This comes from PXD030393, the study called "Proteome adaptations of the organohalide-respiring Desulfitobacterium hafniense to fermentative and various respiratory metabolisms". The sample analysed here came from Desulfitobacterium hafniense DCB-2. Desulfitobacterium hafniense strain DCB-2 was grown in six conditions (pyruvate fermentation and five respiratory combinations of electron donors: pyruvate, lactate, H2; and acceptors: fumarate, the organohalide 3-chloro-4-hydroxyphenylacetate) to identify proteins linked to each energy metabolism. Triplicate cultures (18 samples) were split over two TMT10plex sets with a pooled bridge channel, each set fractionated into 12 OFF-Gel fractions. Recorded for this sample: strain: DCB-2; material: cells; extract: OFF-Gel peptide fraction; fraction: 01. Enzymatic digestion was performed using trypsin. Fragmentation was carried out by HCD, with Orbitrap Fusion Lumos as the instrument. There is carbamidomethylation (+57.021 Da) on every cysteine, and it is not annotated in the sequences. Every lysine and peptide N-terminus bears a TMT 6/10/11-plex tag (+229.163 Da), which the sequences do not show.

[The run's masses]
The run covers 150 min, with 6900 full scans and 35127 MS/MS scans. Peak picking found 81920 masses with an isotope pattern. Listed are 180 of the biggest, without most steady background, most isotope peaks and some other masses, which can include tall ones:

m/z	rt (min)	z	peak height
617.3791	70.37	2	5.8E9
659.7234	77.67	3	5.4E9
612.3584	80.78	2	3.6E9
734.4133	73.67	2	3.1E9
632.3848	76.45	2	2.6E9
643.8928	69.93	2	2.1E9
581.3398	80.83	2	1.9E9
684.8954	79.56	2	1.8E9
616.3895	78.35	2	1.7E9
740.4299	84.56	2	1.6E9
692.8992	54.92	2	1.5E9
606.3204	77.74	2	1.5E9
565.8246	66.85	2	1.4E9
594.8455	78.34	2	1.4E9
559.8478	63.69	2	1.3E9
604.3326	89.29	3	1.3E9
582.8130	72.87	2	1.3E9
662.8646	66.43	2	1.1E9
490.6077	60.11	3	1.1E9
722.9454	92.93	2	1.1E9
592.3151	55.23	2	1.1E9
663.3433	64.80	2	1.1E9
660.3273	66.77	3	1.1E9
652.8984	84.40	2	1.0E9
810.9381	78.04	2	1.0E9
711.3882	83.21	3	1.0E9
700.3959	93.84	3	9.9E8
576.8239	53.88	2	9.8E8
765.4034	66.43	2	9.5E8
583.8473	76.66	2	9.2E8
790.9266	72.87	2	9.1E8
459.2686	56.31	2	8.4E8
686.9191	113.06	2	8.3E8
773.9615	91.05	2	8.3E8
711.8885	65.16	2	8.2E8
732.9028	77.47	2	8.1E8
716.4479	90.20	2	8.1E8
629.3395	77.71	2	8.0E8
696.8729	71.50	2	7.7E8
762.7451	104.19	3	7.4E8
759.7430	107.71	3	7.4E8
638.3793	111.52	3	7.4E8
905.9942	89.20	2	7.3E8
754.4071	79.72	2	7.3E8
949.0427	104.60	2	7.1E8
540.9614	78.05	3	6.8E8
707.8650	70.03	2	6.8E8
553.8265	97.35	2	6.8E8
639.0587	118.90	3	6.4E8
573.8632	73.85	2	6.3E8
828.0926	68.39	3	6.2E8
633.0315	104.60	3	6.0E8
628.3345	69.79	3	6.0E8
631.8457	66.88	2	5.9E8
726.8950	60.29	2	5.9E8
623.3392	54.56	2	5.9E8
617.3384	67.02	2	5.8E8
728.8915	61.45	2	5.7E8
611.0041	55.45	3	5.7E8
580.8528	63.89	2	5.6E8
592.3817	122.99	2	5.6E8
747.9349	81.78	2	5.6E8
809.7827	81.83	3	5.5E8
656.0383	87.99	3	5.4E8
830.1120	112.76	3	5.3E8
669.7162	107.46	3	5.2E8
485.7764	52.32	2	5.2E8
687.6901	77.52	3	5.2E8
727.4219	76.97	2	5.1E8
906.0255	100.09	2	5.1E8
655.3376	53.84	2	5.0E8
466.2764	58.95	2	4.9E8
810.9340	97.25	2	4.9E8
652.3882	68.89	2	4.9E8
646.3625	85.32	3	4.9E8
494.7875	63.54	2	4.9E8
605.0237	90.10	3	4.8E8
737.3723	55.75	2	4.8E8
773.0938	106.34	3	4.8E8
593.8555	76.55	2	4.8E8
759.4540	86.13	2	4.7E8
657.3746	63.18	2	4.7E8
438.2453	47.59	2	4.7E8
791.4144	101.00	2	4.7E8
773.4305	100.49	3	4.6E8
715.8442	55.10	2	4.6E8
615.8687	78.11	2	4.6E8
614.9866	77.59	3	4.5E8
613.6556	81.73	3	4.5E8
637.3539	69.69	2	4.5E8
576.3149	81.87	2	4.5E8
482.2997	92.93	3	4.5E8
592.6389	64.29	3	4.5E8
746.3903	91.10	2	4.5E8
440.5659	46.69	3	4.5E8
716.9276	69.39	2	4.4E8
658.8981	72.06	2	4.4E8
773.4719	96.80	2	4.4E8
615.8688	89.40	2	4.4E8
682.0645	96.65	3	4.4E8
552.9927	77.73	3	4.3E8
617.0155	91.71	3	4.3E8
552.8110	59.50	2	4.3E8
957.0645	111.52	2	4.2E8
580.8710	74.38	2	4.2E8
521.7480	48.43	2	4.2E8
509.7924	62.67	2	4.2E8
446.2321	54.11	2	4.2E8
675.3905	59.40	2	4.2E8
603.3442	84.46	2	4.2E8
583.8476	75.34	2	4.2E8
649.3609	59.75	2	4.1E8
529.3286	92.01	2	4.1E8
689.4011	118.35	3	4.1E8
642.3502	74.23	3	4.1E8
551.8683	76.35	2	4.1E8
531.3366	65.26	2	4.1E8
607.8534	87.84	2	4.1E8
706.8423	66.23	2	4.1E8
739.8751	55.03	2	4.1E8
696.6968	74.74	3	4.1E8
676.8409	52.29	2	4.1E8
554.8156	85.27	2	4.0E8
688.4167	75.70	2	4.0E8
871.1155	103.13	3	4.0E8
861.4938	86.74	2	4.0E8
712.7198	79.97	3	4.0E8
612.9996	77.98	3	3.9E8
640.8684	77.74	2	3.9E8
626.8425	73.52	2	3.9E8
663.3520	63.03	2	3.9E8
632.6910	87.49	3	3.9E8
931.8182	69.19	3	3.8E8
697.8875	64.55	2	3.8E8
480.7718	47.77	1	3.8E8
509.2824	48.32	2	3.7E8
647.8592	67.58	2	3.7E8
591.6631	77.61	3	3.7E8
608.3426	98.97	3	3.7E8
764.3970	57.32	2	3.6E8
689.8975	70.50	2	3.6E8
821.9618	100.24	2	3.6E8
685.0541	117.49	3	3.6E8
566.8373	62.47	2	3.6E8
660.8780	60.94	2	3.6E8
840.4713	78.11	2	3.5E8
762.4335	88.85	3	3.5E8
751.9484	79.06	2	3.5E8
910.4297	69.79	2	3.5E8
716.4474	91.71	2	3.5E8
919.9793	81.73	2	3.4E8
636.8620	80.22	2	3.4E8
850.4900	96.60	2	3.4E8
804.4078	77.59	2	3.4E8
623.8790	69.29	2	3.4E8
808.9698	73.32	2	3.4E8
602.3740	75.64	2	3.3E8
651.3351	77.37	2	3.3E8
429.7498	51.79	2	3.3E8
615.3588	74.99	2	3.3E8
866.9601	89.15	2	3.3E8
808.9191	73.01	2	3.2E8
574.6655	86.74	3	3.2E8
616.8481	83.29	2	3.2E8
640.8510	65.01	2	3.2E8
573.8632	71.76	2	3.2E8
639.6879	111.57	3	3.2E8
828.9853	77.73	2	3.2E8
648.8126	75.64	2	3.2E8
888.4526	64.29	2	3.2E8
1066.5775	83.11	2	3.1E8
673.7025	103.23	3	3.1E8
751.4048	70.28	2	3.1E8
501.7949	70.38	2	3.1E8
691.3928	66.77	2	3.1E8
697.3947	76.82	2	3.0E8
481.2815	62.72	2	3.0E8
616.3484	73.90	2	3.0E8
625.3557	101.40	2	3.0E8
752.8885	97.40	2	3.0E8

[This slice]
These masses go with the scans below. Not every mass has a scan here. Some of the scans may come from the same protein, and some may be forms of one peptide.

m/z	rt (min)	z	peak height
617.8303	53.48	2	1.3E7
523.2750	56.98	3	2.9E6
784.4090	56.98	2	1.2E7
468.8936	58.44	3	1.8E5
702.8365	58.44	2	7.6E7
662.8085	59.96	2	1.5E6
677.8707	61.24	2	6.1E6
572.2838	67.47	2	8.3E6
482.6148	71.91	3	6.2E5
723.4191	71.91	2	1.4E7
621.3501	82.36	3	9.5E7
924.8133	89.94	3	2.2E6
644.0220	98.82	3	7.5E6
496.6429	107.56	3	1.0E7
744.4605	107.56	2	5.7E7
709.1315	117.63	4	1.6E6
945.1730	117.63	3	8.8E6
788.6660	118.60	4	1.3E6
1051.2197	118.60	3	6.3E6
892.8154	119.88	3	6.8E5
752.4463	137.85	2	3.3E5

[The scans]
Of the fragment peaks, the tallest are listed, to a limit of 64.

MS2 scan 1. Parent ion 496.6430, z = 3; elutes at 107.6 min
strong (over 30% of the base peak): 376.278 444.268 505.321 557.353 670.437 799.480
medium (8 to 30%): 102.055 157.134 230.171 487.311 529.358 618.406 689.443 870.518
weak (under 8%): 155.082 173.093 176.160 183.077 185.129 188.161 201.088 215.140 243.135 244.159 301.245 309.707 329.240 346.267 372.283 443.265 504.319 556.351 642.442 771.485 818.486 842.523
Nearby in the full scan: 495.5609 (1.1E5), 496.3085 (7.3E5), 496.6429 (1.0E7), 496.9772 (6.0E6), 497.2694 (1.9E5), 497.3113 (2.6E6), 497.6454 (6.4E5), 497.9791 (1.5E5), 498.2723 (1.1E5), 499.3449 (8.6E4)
Peak annotations: 376.28 = y1, 505.32 = y2, 618.41 = y3, 309.71 = y3^2, 689.44 = y4, 818.49 = y5, 329.24 = b1, 444.27 = b2, 557.35 = b3, 670.44 = b4, 799.48 = b5, 870.52 = b6, 487.31 = y2-18, 244.16 = y2-18^2, 301.25 = a1, 529.36 = a3, 642.44 = a4, 771.49 = a5, 842.52 = a6, 157.13 = internal AI-28, 173.09 = internal EA-28, 183.08 = internal EA-18, 185.13 = internal AI, 201.09 = internal EA, 215.14 = internal IE-28, 243.14 = internal IE, 102.06 = immonium E, 230.17 = intact tag
Proposed peptides:
* VDLIEAIEK (prob. 99%)
Protein: Sugar-phosphate isomerase, RpiB/LacA/LacB family (Dhaf_4828, B8FZ71)

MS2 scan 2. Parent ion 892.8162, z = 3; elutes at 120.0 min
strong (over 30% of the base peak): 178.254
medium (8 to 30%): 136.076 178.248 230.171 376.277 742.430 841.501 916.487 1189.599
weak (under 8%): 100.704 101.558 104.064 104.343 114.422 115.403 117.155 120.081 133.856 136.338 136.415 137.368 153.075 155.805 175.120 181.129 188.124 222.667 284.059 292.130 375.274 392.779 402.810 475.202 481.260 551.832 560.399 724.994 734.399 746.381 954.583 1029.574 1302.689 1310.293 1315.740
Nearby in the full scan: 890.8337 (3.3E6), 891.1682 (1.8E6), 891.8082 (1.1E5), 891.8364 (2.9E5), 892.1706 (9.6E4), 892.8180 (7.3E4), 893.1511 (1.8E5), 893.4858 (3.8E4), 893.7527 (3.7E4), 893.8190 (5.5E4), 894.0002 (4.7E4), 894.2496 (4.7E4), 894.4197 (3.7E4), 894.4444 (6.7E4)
Peak annotations: 175.12 = y1, 746.38 = y6, 916.49 = y8, 1029.57 = y9, 1189.60 = y10, 1302.69 = y11, 742.43 = b5, 841.50 = b6, 954.58 = b7, 136.08 = immonium Y, 230.17 = intact tag
Proposed peptides:
* AVVNEVIYQELCLGIINQESR (prob. 90%)
Protein: Aspartate racemase (Dhaf_1262, B8G1A4)

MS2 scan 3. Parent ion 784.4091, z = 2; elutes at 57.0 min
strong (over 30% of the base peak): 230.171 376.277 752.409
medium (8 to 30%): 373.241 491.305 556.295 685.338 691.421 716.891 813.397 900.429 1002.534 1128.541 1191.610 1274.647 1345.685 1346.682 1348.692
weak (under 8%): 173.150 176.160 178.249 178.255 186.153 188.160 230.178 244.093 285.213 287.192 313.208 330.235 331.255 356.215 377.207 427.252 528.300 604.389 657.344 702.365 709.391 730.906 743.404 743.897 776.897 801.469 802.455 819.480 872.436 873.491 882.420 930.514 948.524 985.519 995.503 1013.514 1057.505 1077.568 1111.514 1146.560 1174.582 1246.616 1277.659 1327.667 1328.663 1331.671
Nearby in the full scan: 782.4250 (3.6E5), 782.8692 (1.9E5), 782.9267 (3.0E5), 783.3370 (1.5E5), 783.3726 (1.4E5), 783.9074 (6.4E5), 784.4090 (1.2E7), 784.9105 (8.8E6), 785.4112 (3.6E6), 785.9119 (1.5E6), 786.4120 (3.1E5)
Peak annotations: 376.28 = y1, 491.31 = y2, 604.39 = y3, 691.42 = y4, 819.48 = y5, 948.52 = y6, 1077.57 = y7, 1191.61 = y8, 377.21 = b1, 801.47 = y5-18, 802.46 = y5-17, 930.51 = y6-18, 1174.58 = y8-17, 427.25 = b2-64, 556.30 = b3-64, 685.34 = b4-64, 813.40 = b5-64, 900.43 = b6-64, 1013.51 = b7-64, 1128.54 = b8-64, 752.41 = precursor-64^2, 230.17 = intact tag
Proposed peptides:
* M(ox)NEEQSIDK (prob. 99%)
Protein: Transcriptional regulator, GntR family (Dhaf_2930, B8FYN0)

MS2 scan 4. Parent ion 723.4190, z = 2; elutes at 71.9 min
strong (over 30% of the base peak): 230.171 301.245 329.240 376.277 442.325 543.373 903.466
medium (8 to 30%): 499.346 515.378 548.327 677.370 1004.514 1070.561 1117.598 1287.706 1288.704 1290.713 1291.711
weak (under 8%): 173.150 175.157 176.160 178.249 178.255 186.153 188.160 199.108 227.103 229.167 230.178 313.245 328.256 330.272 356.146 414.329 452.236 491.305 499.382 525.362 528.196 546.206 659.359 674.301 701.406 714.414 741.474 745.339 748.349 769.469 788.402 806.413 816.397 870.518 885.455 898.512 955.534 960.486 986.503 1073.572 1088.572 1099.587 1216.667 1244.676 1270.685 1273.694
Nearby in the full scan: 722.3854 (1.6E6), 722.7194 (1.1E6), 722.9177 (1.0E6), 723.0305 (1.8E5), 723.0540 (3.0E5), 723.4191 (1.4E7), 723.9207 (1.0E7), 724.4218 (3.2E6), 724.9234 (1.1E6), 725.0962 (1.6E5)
Peak annotations: 376.28 = y1, 491.31 = y2, 548.33 = y3, 677.37 = y4, 806.41 = y5, 903.47 = y6, 452.24 = y6^2, 1004.51 = y7, 1117.60 = y8, 329.24 = b1, 442.33 = b2, 543.37 = b3, 769.47 = b5, 898.51 = b6, 955.53 = b7, 1070.56 = b8, 659.36 = y4-18, 788.40 = y5-18, 885.46 = y6-18, 986.50 = y7-18, 1099.59 = y8-18, 525.36 = b3-18, 301.25 = a1, 414.33 = a2, 515.38 = a3, 741.47 = a5, 870.52 = a6, 714.41 = precursor-18^2, 199.11 = internal TP, 227.10 = internal PE, 356.15 = internal PEE, 528.20 = internal PEEGD, 230.17 = intact tag
Proposed peptides:
* VLTPEEGDK (prob. 99%)
Protein: Aspartate racemase (Dhaf_1262, B8G1A4)

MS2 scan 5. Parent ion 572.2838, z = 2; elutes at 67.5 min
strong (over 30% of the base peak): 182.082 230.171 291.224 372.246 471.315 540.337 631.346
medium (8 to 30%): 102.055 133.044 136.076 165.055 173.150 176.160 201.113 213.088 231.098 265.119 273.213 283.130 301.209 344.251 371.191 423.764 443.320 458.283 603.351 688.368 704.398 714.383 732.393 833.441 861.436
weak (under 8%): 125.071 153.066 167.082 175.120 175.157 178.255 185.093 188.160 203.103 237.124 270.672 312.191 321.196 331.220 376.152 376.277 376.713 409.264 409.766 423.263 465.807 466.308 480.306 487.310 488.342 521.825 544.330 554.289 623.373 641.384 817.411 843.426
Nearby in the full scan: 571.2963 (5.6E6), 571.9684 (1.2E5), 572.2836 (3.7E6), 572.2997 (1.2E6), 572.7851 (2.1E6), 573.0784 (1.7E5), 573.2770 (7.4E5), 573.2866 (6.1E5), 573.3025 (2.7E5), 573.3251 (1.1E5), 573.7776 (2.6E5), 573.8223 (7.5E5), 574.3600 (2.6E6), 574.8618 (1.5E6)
Peak annotations: 182.08 = y1, 283.13 = y2, 301.21 = b1, 372.25 = b2, 471.32 = b3, 631.35 = b4, 732.39 = b5, 861.44 = b6, 265.12 = y2-18, 714.38 = b5-18, 843.43 = b6-18, 273.21 = a1, 344.25 = a2, 443.32 = a3, 603.35 = a4, 704.40 = a5, 833.44 = a6, 203.10 = internal TE-28, 213.09 = internal TE-18, 231.10 = internal TE, 102.06 = immonium E, 133.04 = immonium C(cam), 136.08 = immonium Y, 230.17 = intact tag
Proposed peptides:
* AAVCTETY (prob. 99%)
Protein: Sugar-phosphate isomerase, RpiB/LacA/LacB family (Dhaf_4828, B8FZ71)

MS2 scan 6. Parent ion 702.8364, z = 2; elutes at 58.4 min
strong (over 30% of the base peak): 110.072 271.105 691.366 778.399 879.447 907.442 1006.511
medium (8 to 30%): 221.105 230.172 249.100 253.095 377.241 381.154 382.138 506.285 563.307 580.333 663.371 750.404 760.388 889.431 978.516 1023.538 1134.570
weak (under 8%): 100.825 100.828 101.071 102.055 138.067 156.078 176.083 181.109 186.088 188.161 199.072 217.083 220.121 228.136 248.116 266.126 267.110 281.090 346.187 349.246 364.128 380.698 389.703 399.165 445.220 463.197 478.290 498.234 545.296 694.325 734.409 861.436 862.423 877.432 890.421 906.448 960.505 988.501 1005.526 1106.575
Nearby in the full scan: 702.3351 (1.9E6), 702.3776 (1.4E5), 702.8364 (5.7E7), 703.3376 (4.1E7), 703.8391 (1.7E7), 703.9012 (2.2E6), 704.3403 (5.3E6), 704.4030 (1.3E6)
Peak annotations: 271.11 = y2, 399.17 = y3, 498.23 = y4, 377.24 = b1, 506.29 = b2, 563.31 = b3, 691.37 = b4, 778.40 = b5, 907.44 = b6, 1006.51 = b7, 1134.57 = b8, 253.10 = y2-18, 381.15 = y3-18, 382.14 = y3-17, 545.30 = b3-18, 760.39 = b5-18, 889.43 = b6-18, 890.42 = b6-17, 988.50 = b7-18, 349.25 = a1, 478.29 = a2, 663.37 = a4, 750.40 = a5, 879.45 = a6, 978.52 = a7, 1106.58 = a8, 694.33 = precursor-17^2, 186.09 = internal GQ, 199.07 = internal SE-18, 217.08 = internal SE, 228.14 = internal VQ, 266.13 = internal QH, 101.07 = immonium Q, 102.06 = immonium E, 110.07 = immonium H, 230.17 = intact tag
Proposed peptides:
* FEGQSEVQHD (prob. 99%)
Protein: Oligopeptide/dipeptide ABC transporter, ATPase subunit (Dhaf_3018, B8FZY0)

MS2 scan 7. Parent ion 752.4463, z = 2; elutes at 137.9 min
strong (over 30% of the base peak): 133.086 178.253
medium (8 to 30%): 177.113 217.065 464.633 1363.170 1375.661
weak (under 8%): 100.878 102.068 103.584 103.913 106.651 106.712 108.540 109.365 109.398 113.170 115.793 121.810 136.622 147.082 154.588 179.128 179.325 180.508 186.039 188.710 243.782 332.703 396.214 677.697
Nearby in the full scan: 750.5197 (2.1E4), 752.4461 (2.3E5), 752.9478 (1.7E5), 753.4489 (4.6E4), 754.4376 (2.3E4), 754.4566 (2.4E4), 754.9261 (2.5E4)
Peak annotations: no ion series assigned
Proposed peptides: unknown

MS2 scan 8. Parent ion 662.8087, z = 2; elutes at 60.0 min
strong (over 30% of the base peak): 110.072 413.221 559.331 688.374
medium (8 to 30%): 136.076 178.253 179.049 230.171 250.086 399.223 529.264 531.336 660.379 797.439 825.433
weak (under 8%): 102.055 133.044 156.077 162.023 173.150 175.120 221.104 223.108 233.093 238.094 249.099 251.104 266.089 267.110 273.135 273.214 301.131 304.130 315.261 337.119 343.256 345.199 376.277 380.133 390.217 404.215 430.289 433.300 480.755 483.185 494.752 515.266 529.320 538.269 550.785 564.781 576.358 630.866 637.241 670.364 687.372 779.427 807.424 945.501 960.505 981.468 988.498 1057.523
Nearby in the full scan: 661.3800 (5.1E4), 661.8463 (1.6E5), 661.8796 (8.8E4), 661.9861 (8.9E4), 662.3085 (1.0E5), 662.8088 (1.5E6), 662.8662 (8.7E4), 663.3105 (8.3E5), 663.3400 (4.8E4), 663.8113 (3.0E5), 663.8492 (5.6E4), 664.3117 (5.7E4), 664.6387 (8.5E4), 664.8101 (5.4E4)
Peak annotations: 179.05 = y1, 250.09 = y2, 337.12 = y3, 637.24 = y5, 343.26 = b1, 430.29 = b2, 559.33 = b3, 688.37 = b4, 825.43 = b5, 413.22 = b5^2, 988.50 = b6, 494.75 = b6^2, 538.27 = b7^2, 670.36 = b4-18, 807.42 = b5-18, 404.22 = b5-18^2, 1057.52 = b7-18, 529.26 = b7-18^2, 564.78 = b8-18^2, 315.26 = a1, 531.34 = a3, 660.38 = a4, 797.44 = a5, 960.51 = a6, 223.11 = internal YS-28, 233.09 = internal YS-18, 249.10 = internal EH-18, 251.10 = internal YS, 267.11 = internal EH, 273.14 = internal HY-28, 301.13 = internal HY, 483.19 = internal SEEH, 102.06 = immonium E, 110.07 = immonium H, 133.04 = immonium C(cam), 136.08 = immonium Y, 230.17 = intact tag
Proposed peptides:
* LSEEHYSAC (prob. 99%)
Protein: Oligopeptide/dipeptide ABC transporter, ATPase subunit (Dhaf_3018, B8FZY0)

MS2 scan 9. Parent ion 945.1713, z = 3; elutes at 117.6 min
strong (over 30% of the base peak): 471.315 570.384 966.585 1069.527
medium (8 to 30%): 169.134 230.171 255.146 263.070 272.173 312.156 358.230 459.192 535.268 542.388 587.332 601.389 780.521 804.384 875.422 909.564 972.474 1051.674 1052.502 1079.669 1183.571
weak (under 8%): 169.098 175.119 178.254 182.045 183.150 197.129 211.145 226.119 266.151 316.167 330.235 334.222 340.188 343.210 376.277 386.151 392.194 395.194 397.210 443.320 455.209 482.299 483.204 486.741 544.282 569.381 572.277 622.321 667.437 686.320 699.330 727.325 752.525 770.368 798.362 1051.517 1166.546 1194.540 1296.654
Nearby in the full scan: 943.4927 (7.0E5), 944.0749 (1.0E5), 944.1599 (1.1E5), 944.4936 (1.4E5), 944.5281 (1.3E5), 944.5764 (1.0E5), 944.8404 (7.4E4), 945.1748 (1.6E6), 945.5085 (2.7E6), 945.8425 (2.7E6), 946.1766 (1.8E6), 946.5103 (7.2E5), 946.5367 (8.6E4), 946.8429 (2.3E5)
Peak annotations: 175.12 = y1, 272.17 = y2, 343.21 = y3, 587.33 = y5, 804.38 = y7, 875.42 = y8, 972.47 = y9, 486.74 = y9^2, 1069.53 = y10, 535.27 = y10^2, 1183.57 = y11, 1296.65 = y12, 358.23 = b1, 471.32 = b2, 570.38 = b3, 667.44 = b4, 780.52 = b5, 909.56 = b6, 966.59 = b7, 1079.67 = b8, 255.15 = y2-17, 1052.50 = y10-17, 1166.55 = y11-17, 330.24 = a1, 443.32 = a2, 542.39 = a3, 752.53 = a5, 1051.67 = a8, 169.10 = internal PA, 169.13 = internal VP-28, 183.15 = internal PI-28, 197.13 = internal VP, 211.15 = internal PI, 226.12 = internal PAG, 263.07 = internal DM(ox), 266.15 = internal PPA, 312.16 = internal PVD, 316.17 = internal PFA, 340.19 = internal PIE, 386.15 = internal PAGC, 397.21 = internal PIEG, 459.19 = internal PVDM(ox), 483.20 = internal PPAGC, 572.28 = internal PVDM(ox)L, 686.32 = internal PVDM(ox)LN, 230.17 = intact tag
Proposed peptides:
* QLVPIEGLPVDM(ox)LNPPAGCPFAPR (prob. 99%)
Protein: Oligopeptide/dipeptide ABC transporter, ATPase subunit (Dhaf_3018, B8FZY0)

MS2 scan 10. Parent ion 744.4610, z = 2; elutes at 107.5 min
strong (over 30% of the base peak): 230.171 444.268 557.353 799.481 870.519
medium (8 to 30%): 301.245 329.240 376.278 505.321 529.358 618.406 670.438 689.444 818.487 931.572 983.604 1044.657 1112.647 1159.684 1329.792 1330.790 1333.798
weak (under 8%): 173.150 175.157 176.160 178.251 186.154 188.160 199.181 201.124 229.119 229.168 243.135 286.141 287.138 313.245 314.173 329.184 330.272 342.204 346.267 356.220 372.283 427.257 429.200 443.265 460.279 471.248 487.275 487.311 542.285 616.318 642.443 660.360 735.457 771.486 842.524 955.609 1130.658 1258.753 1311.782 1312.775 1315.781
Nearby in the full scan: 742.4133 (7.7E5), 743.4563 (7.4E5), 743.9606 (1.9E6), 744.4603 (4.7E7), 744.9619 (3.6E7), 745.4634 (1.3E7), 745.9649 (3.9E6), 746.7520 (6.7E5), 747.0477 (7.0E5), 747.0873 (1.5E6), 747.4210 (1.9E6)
The same neutral mass as scan 1, in a different charge state and at about the same time. The peaks in common include that scan's b4, b5, b6, y1, y2, y3, y4 and y5.
Peak annotations: 376.28 = y1, 505.32 = y2, 618.41 = y3, 689.44 = y4, 818.49 = y5, 931.57 = y6, 1044.66 = y7, 1159.68 = y8, 329.24 = b1, 444.27 = b2, 557.35 = b3, 670.44 = b4, 799.48 = b5, 870.52 = b6, 983.60 = b7, 1112.65 = b8, 487.31 = y2-18, 301.25 = a1, 529.36 = a3, 642.44 = a4, 771.49 = a5, 842.52 = a6, 955.61 = a7, 735.46 = precursor-18^2, 201.12 = internal DL-28, 229.12 = internal DL, 243.14 = internal IE, 314.17 = internal IEA, 342.20 = internal DLI, 356.22 = internal LIE, 427.26 = internal LIEA, 471.25 = internal DLIE, 230.17 = intact tag
Proposed peptides:
* VDLIEAIEK (prob. 99%)
Protein: Sugar-phosphate isomerase, RpiB/LacA/LacB family (Dhaf_4828, B8FZ71)

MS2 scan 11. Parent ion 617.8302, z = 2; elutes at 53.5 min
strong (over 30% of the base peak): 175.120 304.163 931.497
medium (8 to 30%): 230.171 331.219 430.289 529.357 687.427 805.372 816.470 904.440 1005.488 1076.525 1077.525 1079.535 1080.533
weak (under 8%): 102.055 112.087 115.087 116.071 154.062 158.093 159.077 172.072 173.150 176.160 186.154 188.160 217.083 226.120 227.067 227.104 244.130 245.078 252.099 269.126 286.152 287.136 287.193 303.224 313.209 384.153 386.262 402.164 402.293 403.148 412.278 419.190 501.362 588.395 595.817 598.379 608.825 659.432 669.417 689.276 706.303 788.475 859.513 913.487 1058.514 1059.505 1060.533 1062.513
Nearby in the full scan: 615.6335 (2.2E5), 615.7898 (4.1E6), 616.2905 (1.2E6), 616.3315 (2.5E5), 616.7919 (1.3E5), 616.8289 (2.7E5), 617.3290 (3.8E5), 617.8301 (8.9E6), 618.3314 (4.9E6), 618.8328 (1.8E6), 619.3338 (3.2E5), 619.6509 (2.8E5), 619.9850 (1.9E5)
Peak annotations: 175.12 = y1, 304.16 = y2, 419.19 = y3, 706.30 = y6, 805.37 = y7, 904.44 = y8, 331.22 = b1, 430.29 = b2, 529.36 = b3, 687.43 = b5, 816.47 = b6, 931.50 = b7, 1060.53 = b8, 158.09 = y1-17, 286.15 = y2-18, 287.14 = y2-17, 402.16 = y3-17, 689.28 = y6-17, 412.28 = b2-18, 598.38 = b4-18, 669.42 = b5-18, 913.49 = b7-18, 303.22 = a1, 402.29 = a2, 501.36 = a3, 659.43 = a5, 788.48 = a6, 608.83 = precursor-18^2, 159.08 = internal SA, 217.08 = internal ED-28, 227.07 = internal ED-18, 245.08 = internal ED, 403.15 = internal SAED, 102.06 = immonium E, 112.09 = immonium R-17, 230.17 = intact tag
Proposed peptides:
* TVVSAEDER (prob. 99%)
Protein: Transcriptional regulator, GntR family (Dhaf_2930, B8FYN0)

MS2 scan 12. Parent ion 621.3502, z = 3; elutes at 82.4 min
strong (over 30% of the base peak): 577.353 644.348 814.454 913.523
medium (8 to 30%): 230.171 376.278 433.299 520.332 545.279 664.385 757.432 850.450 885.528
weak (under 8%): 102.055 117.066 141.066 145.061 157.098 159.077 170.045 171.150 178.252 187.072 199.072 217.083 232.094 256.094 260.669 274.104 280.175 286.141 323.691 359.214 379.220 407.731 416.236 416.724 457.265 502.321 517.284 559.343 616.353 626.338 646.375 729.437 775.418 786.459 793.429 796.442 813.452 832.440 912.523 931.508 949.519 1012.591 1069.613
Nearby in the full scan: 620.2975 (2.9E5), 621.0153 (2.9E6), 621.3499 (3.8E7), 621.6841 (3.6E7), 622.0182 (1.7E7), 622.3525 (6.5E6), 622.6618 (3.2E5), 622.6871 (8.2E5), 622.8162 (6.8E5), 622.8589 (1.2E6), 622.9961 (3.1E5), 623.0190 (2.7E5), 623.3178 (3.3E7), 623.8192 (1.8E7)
Peak annotations: 376.28 = y1, 433.30 = y2, 520.33 = y3, 260.67 = y3^2, 577.35 = y4, 664.39 = y5, 793.43 = y6, 850.45 = y7, 949.52 = y8, 359.21 = b1, 416.24 = b2, 545.28 = b3, 644.35 = b4, 757.43 = b5, 814.45 = b6, 913.52 = b7, 1012.59 = b8, 1069.61 = b9, 502.32 = y3-18, 559.34 = y4-18, 280.18 = y4-18^2, 646.38 = y5-18, 323.69 = y5-18^2, 775.42 = y6-18, 832.44 = y7-18, 416.72 = y7-18^2, 931.51 = y8-18, 626.34 = b4-18, 796.44 = b6-18, 517.28 = a3, 616.35 = a4, 729.44 = a5, 786.46 = a6, 885.53 = a7, 117.07 = internal SG-28, 145.06 = internal SG, 157.10 = internal GV, 159.08 = internal GE-28, 187.07 = internal GE, 199.07 = internal ES-18, 217.08 = internal ES, 232.09 = internal SGS, 256.09 = internal GES-18, 274.10 = internal GES, 286.14 = internal GEV, 102.06 = immonium E, 230.17 = intact tag
Proposed peptides:
* EGEVLGVVGESGSGK (prob. 99%)
Protein: Oligopeptide/dipeptide ABC transporter, ATPase subunit (Dhaf_3018, B8FZY0)

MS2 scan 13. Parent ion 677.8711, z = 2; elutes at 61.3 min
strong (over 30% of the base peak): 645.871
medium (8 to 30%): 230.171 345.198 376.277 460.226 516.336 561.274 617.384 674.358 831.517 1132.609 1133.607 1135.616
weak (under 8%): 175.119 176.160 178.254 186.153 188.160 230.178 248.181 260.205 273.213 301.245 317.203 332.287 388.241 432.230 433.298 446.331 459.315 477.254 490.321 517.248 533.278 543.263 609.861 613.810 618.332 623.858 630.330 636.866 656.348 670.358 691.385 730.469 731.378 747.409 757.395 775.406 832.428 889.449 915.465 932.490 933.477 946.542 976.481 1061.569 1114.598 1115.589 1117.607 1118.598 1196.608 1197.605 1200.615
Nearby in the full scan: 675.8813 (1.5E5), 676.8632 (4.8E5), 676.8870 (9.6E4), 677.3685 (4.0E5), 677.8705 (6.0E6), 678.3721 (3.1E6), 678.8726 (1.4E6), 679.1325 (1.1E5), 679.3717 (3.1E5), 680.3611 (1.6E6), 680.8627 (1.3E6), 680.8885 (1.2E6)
Peak annotations: 376.28 = y1, 345.20 = b1, 460.23 = b2, 561.27 = b3, 674.36 = b4, 775.41 = b5, 832.43 = b6, 459.32 = y2-64, 516.34 = y3-64, 617.38 = y4-64, 730.47 = y5-64, 831.52 = y6-64, 946.54 = y7-64, 543.26 = b3-18, 656.35 = b4-18, 757.40 = b5-18, 915.47 = b7-64, 317.20 = a1, 432.23 = a2, 533.28 = a3, 747.41 = a5, 645.87 = precursor-64^2, 230.17 = intact tag
Proposed peptides:
* DDTITGM(ox)K (prob. 99%)
Protein: Serine-type D-Ala-D-Ala carboxypeptidase (Dhaf_2745, B8FWF9)

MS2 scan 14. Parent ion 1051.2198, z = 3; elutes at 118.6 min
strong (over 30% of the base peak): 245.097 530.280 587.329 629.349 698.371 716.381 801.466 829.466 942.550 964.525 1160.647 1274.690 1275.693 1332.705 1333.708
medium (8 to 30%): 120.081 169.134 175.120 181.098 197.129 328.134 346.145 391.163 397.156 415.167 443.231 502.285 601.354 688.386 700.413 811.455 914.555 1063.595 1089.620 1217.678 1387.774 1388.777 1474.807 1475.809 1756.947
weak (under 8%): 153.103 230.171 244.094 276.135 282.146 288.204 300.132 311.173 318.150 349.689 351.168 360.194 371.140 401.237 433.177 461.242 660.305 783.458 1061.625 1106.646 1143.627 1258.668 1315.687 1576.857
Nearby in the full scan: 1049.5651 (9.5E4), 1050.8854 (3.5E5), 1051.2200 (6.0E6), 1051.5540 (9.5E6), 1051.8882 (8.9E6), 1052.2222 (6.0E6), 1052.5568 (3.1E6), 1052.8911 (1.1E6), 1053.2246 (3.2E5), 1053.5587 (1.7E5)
Peak annotations: 175.12 = y1, 288.20 = y2, 587.33 = y5, 700.41 = y6, 801.47 = y7, 964.53 = y8, 1063.60 = y9, 1160.65 = y10, 1274.69 = y11, 1387.77 = y12, 1474.81 = y13, 401.24 = b2, 530.28 = b3, 629.35 = b4, 716.38 = b5, 829.47 = b6, 942.55 = b7, 1089.62 = b8, 1217.68 = b9, 1332.71 = b10, 783.46 = y7-18, 1143.63 = y10-17, 698.37 = b5-18, 811.46 = b6-18, 1315.69 = b10-17, 502.29 = a3, 601.35 = a4, 688.39 = a5, 914.56 = a7, 1061.63 = a8, 169.13 = internal PV-28, 197.13 = internal PV, 244.09 = internal NE, 245.10 = internal PM(ox), 276.14 = internal FQ, 300.13 = internal GNQ, 311.17 = internal NPV, 328.13 = internal PM(ox)T-18, 346.15 = internal PM(ox)T, 360.19 = internal PVY, 391.16 = internal FQD, 433.18 = internal PM(ox)TS, 461.24 = internal PVYT, 660.31 = internal PM(ox)TSLN, 120.08 = immonium F, 230.17 = intact tag, 1275.69 = y11 isotope, 1333.71 = b10 isotope, 1388.78 = y12 isotope, 1475.81 = y13 isotope
Proposed peptides:
* GNEVSIIFQDPM(ox)TSLNPVYTIGNQIR (prob. 99%)
Protein: Oligopeptide/dipeptide ABC transporter, ATPase subunit (Dhaf_3018, B8FZY0)

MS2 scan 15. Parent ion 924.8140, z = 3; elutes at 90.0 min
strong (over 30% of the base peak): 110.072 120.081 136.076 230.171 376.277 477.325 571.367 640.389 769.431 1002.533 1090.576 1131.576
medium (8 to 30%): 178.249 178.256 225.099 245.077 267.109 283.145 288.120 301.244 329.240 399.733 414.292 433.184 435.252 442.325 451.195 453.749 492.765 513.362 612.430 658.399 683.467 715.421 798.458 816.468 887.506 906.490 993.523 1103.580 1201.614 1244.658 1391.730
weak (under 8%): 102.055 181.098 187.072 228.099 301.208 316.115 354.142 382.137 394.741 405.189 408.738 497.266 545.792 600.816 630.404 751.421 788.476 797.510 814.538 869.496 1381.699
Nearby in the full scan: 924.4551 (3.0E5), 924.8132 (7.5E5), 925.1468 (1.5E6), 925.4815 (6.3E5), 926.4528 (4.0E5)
Peak annotations: 376.28 = y1, 477.33 = y2, 640.39 = y3, 769.43 = y4, 906.49 = y5, 453.75 = y5^2, 993.52 = y6, 497.27 = y6^2, 1090.58 = y7, 545.79 = y7^2, 1381.70 = y9, 329.24 = b1, 442.33 = b2, 571.37 = b3, 658.40 = b4, 715.42 = b5, 816.47 = b6, 887.51 = b7, 1002.53 = b8, 1131.58 = b9, 1244.66 = b10, 1391.73 = b11, 751.42 = y4-18, 1201.61 = y8-17, 600.82 = y8-18^2, 798.46 = b6-18, 869.50 = b7-18, 301.24 = a1, 630.40 = a4, 788.48 = a6, 1103.58 = a9, 187.07 = internal AD, 225.10 = internal SH, 245.08 = internal DE, 267.11 = internal HE, 288.12 = internal TAD, 316.12 = internal ADE, 354.14 = internal SHE, 451.20 = internal PSHE, 102.06 = immonium E, 110.07 = immonium H, 120.08 = immonium F, 136.08 = immonium Y, 230.17 = intact tag
Proposed peptides:
* VIESGTADEIFYQPSHEYTK (prob. 99%)
Protein: Oligopeptide/dipeptide ABC transporter, ATPase subunit (Dhaf_3018, B8FZY0)

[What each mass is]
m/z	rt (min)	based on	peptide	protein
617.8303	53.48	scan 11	TVVSAEDER	Transcriptional regulator, GntR family (B8FYN0)
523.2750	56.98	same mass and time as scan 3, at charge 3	M(ox)NEEQSIDK	Transcriptional regulator, GntR family (B8FYN0)
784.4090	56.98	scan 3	M(ox)NEEQSIDK	Transcriptional regulator, GntR family (B8FYN0)
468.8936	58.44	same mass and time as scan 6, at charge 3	FEGQSEVQHD	Oligopeptide/dipeptide ABC transporter, ATPase subunit (B8FZY0)
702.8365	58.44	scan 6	FEGQSEVQHD	Oligopeptide/dipeptide ABC transporter, ATPase subunit (B8FZY0)
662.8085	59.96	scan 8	LSEEHYSAC	Oligopeptide/dipeptide ABC transporter, ATPase subunit (B8FZY0)
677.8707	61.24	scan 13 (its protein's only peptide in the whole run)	DDTITGM(ox)K	Serine-type D-Ala-D-Ala carboxypeptidase (B8FWF9) (rests on one peptide)
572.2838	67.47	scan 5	AAVCTETY	Sugar-phosphate isomerase, RpiB/LacA/LacB family (B8FZ71)
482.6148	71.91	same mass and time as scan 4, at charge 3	VLTPEEGDK	Aspartate racemase (B8G1A4)
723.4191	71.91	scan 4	VLTPEEGDK	Aspartate racemase (B8G1A4)
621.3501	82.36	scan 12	EGEVLGVVGESGSGK	Oligopeptide/dipeptide ABC transporter, ATPase subunit (B8FZY0)
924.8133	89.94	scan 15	VIESGTADEIFYQPSHEYTK	Oligopeptide/dipeptide ABC transporter, ATPase subunit (B8FZY0)
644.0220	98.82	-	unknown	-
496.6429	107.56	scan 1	VDLIEAIEK	Sugar-phosphate isomerase, RpiB/LacA/LacB family (B8FZ71)
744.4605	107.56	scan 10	VDLIEAIEK	Sugar-phosphate isomerase, RpiB/LacA/LacB family (B8FZ71)
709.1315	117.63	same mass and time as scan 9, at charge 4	QLVPIEGLPVDM(ox)LNPPAGCPFAPR	Oligopeptide/dipeptide ABC transporter, ATPase subunit (B8FZY0)
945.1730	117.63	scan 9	QLVPIEGLPVDM(ox)LNPPAGCPFAPR	Oligopeptide/dipeptide ABC transporter, ATPase subunit (B8FZY0)
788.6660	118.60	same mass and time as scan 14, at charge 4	GNEVSIIFQDPM(ox)TSLNPVYTIGNQIR	Oligopeptide/dipeptide ABC transporter, ATPase subunit (B8FZY0)
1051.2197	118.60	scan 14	GNEVSIIFQDPM(ox)TSLNPVYTIGNQIR	Oligopeptide/dipeptide ABC transporter, ATPase subunit (B8FZY0)
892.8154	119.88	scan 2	AVVNEVIYQELCLGIINQESR	Aspartate racemase (B8G1A4)
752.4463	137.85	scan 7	unknown	-

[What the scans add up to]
- Scans 1, 5 and 10: 2 peptides of Sugar-phosphate isomerase, RpiB/LacA/LacB family (Dhaf_4828, B8FZ71). These scans cover residues 83-90 and 137-145 of its 149 residues.
- Scans 2 and 4: 2 peptides of Aspartate racemase (Dhaf_1262, B8G1A4). These scans cover residues 145-174 of its 231 residues.
- Scans 3 and 11: 2 peptides of Transcriptional regulator, GntR family (Dhaf_2930, B8FYN0). These scans cover residues 1-9 and 138-146 of its 259 residues.
- Scans 6, 8, 9, 12, 14 and 15: 6 peptides of Oligopeptide/dipeptide ABC transporter, ATPase subunit (Dhaf_3018, B8FZY0). These scans cover residues 34-48, 90-115, 234-253, 269-292, 310-318 and 326-335 of its 335 residues.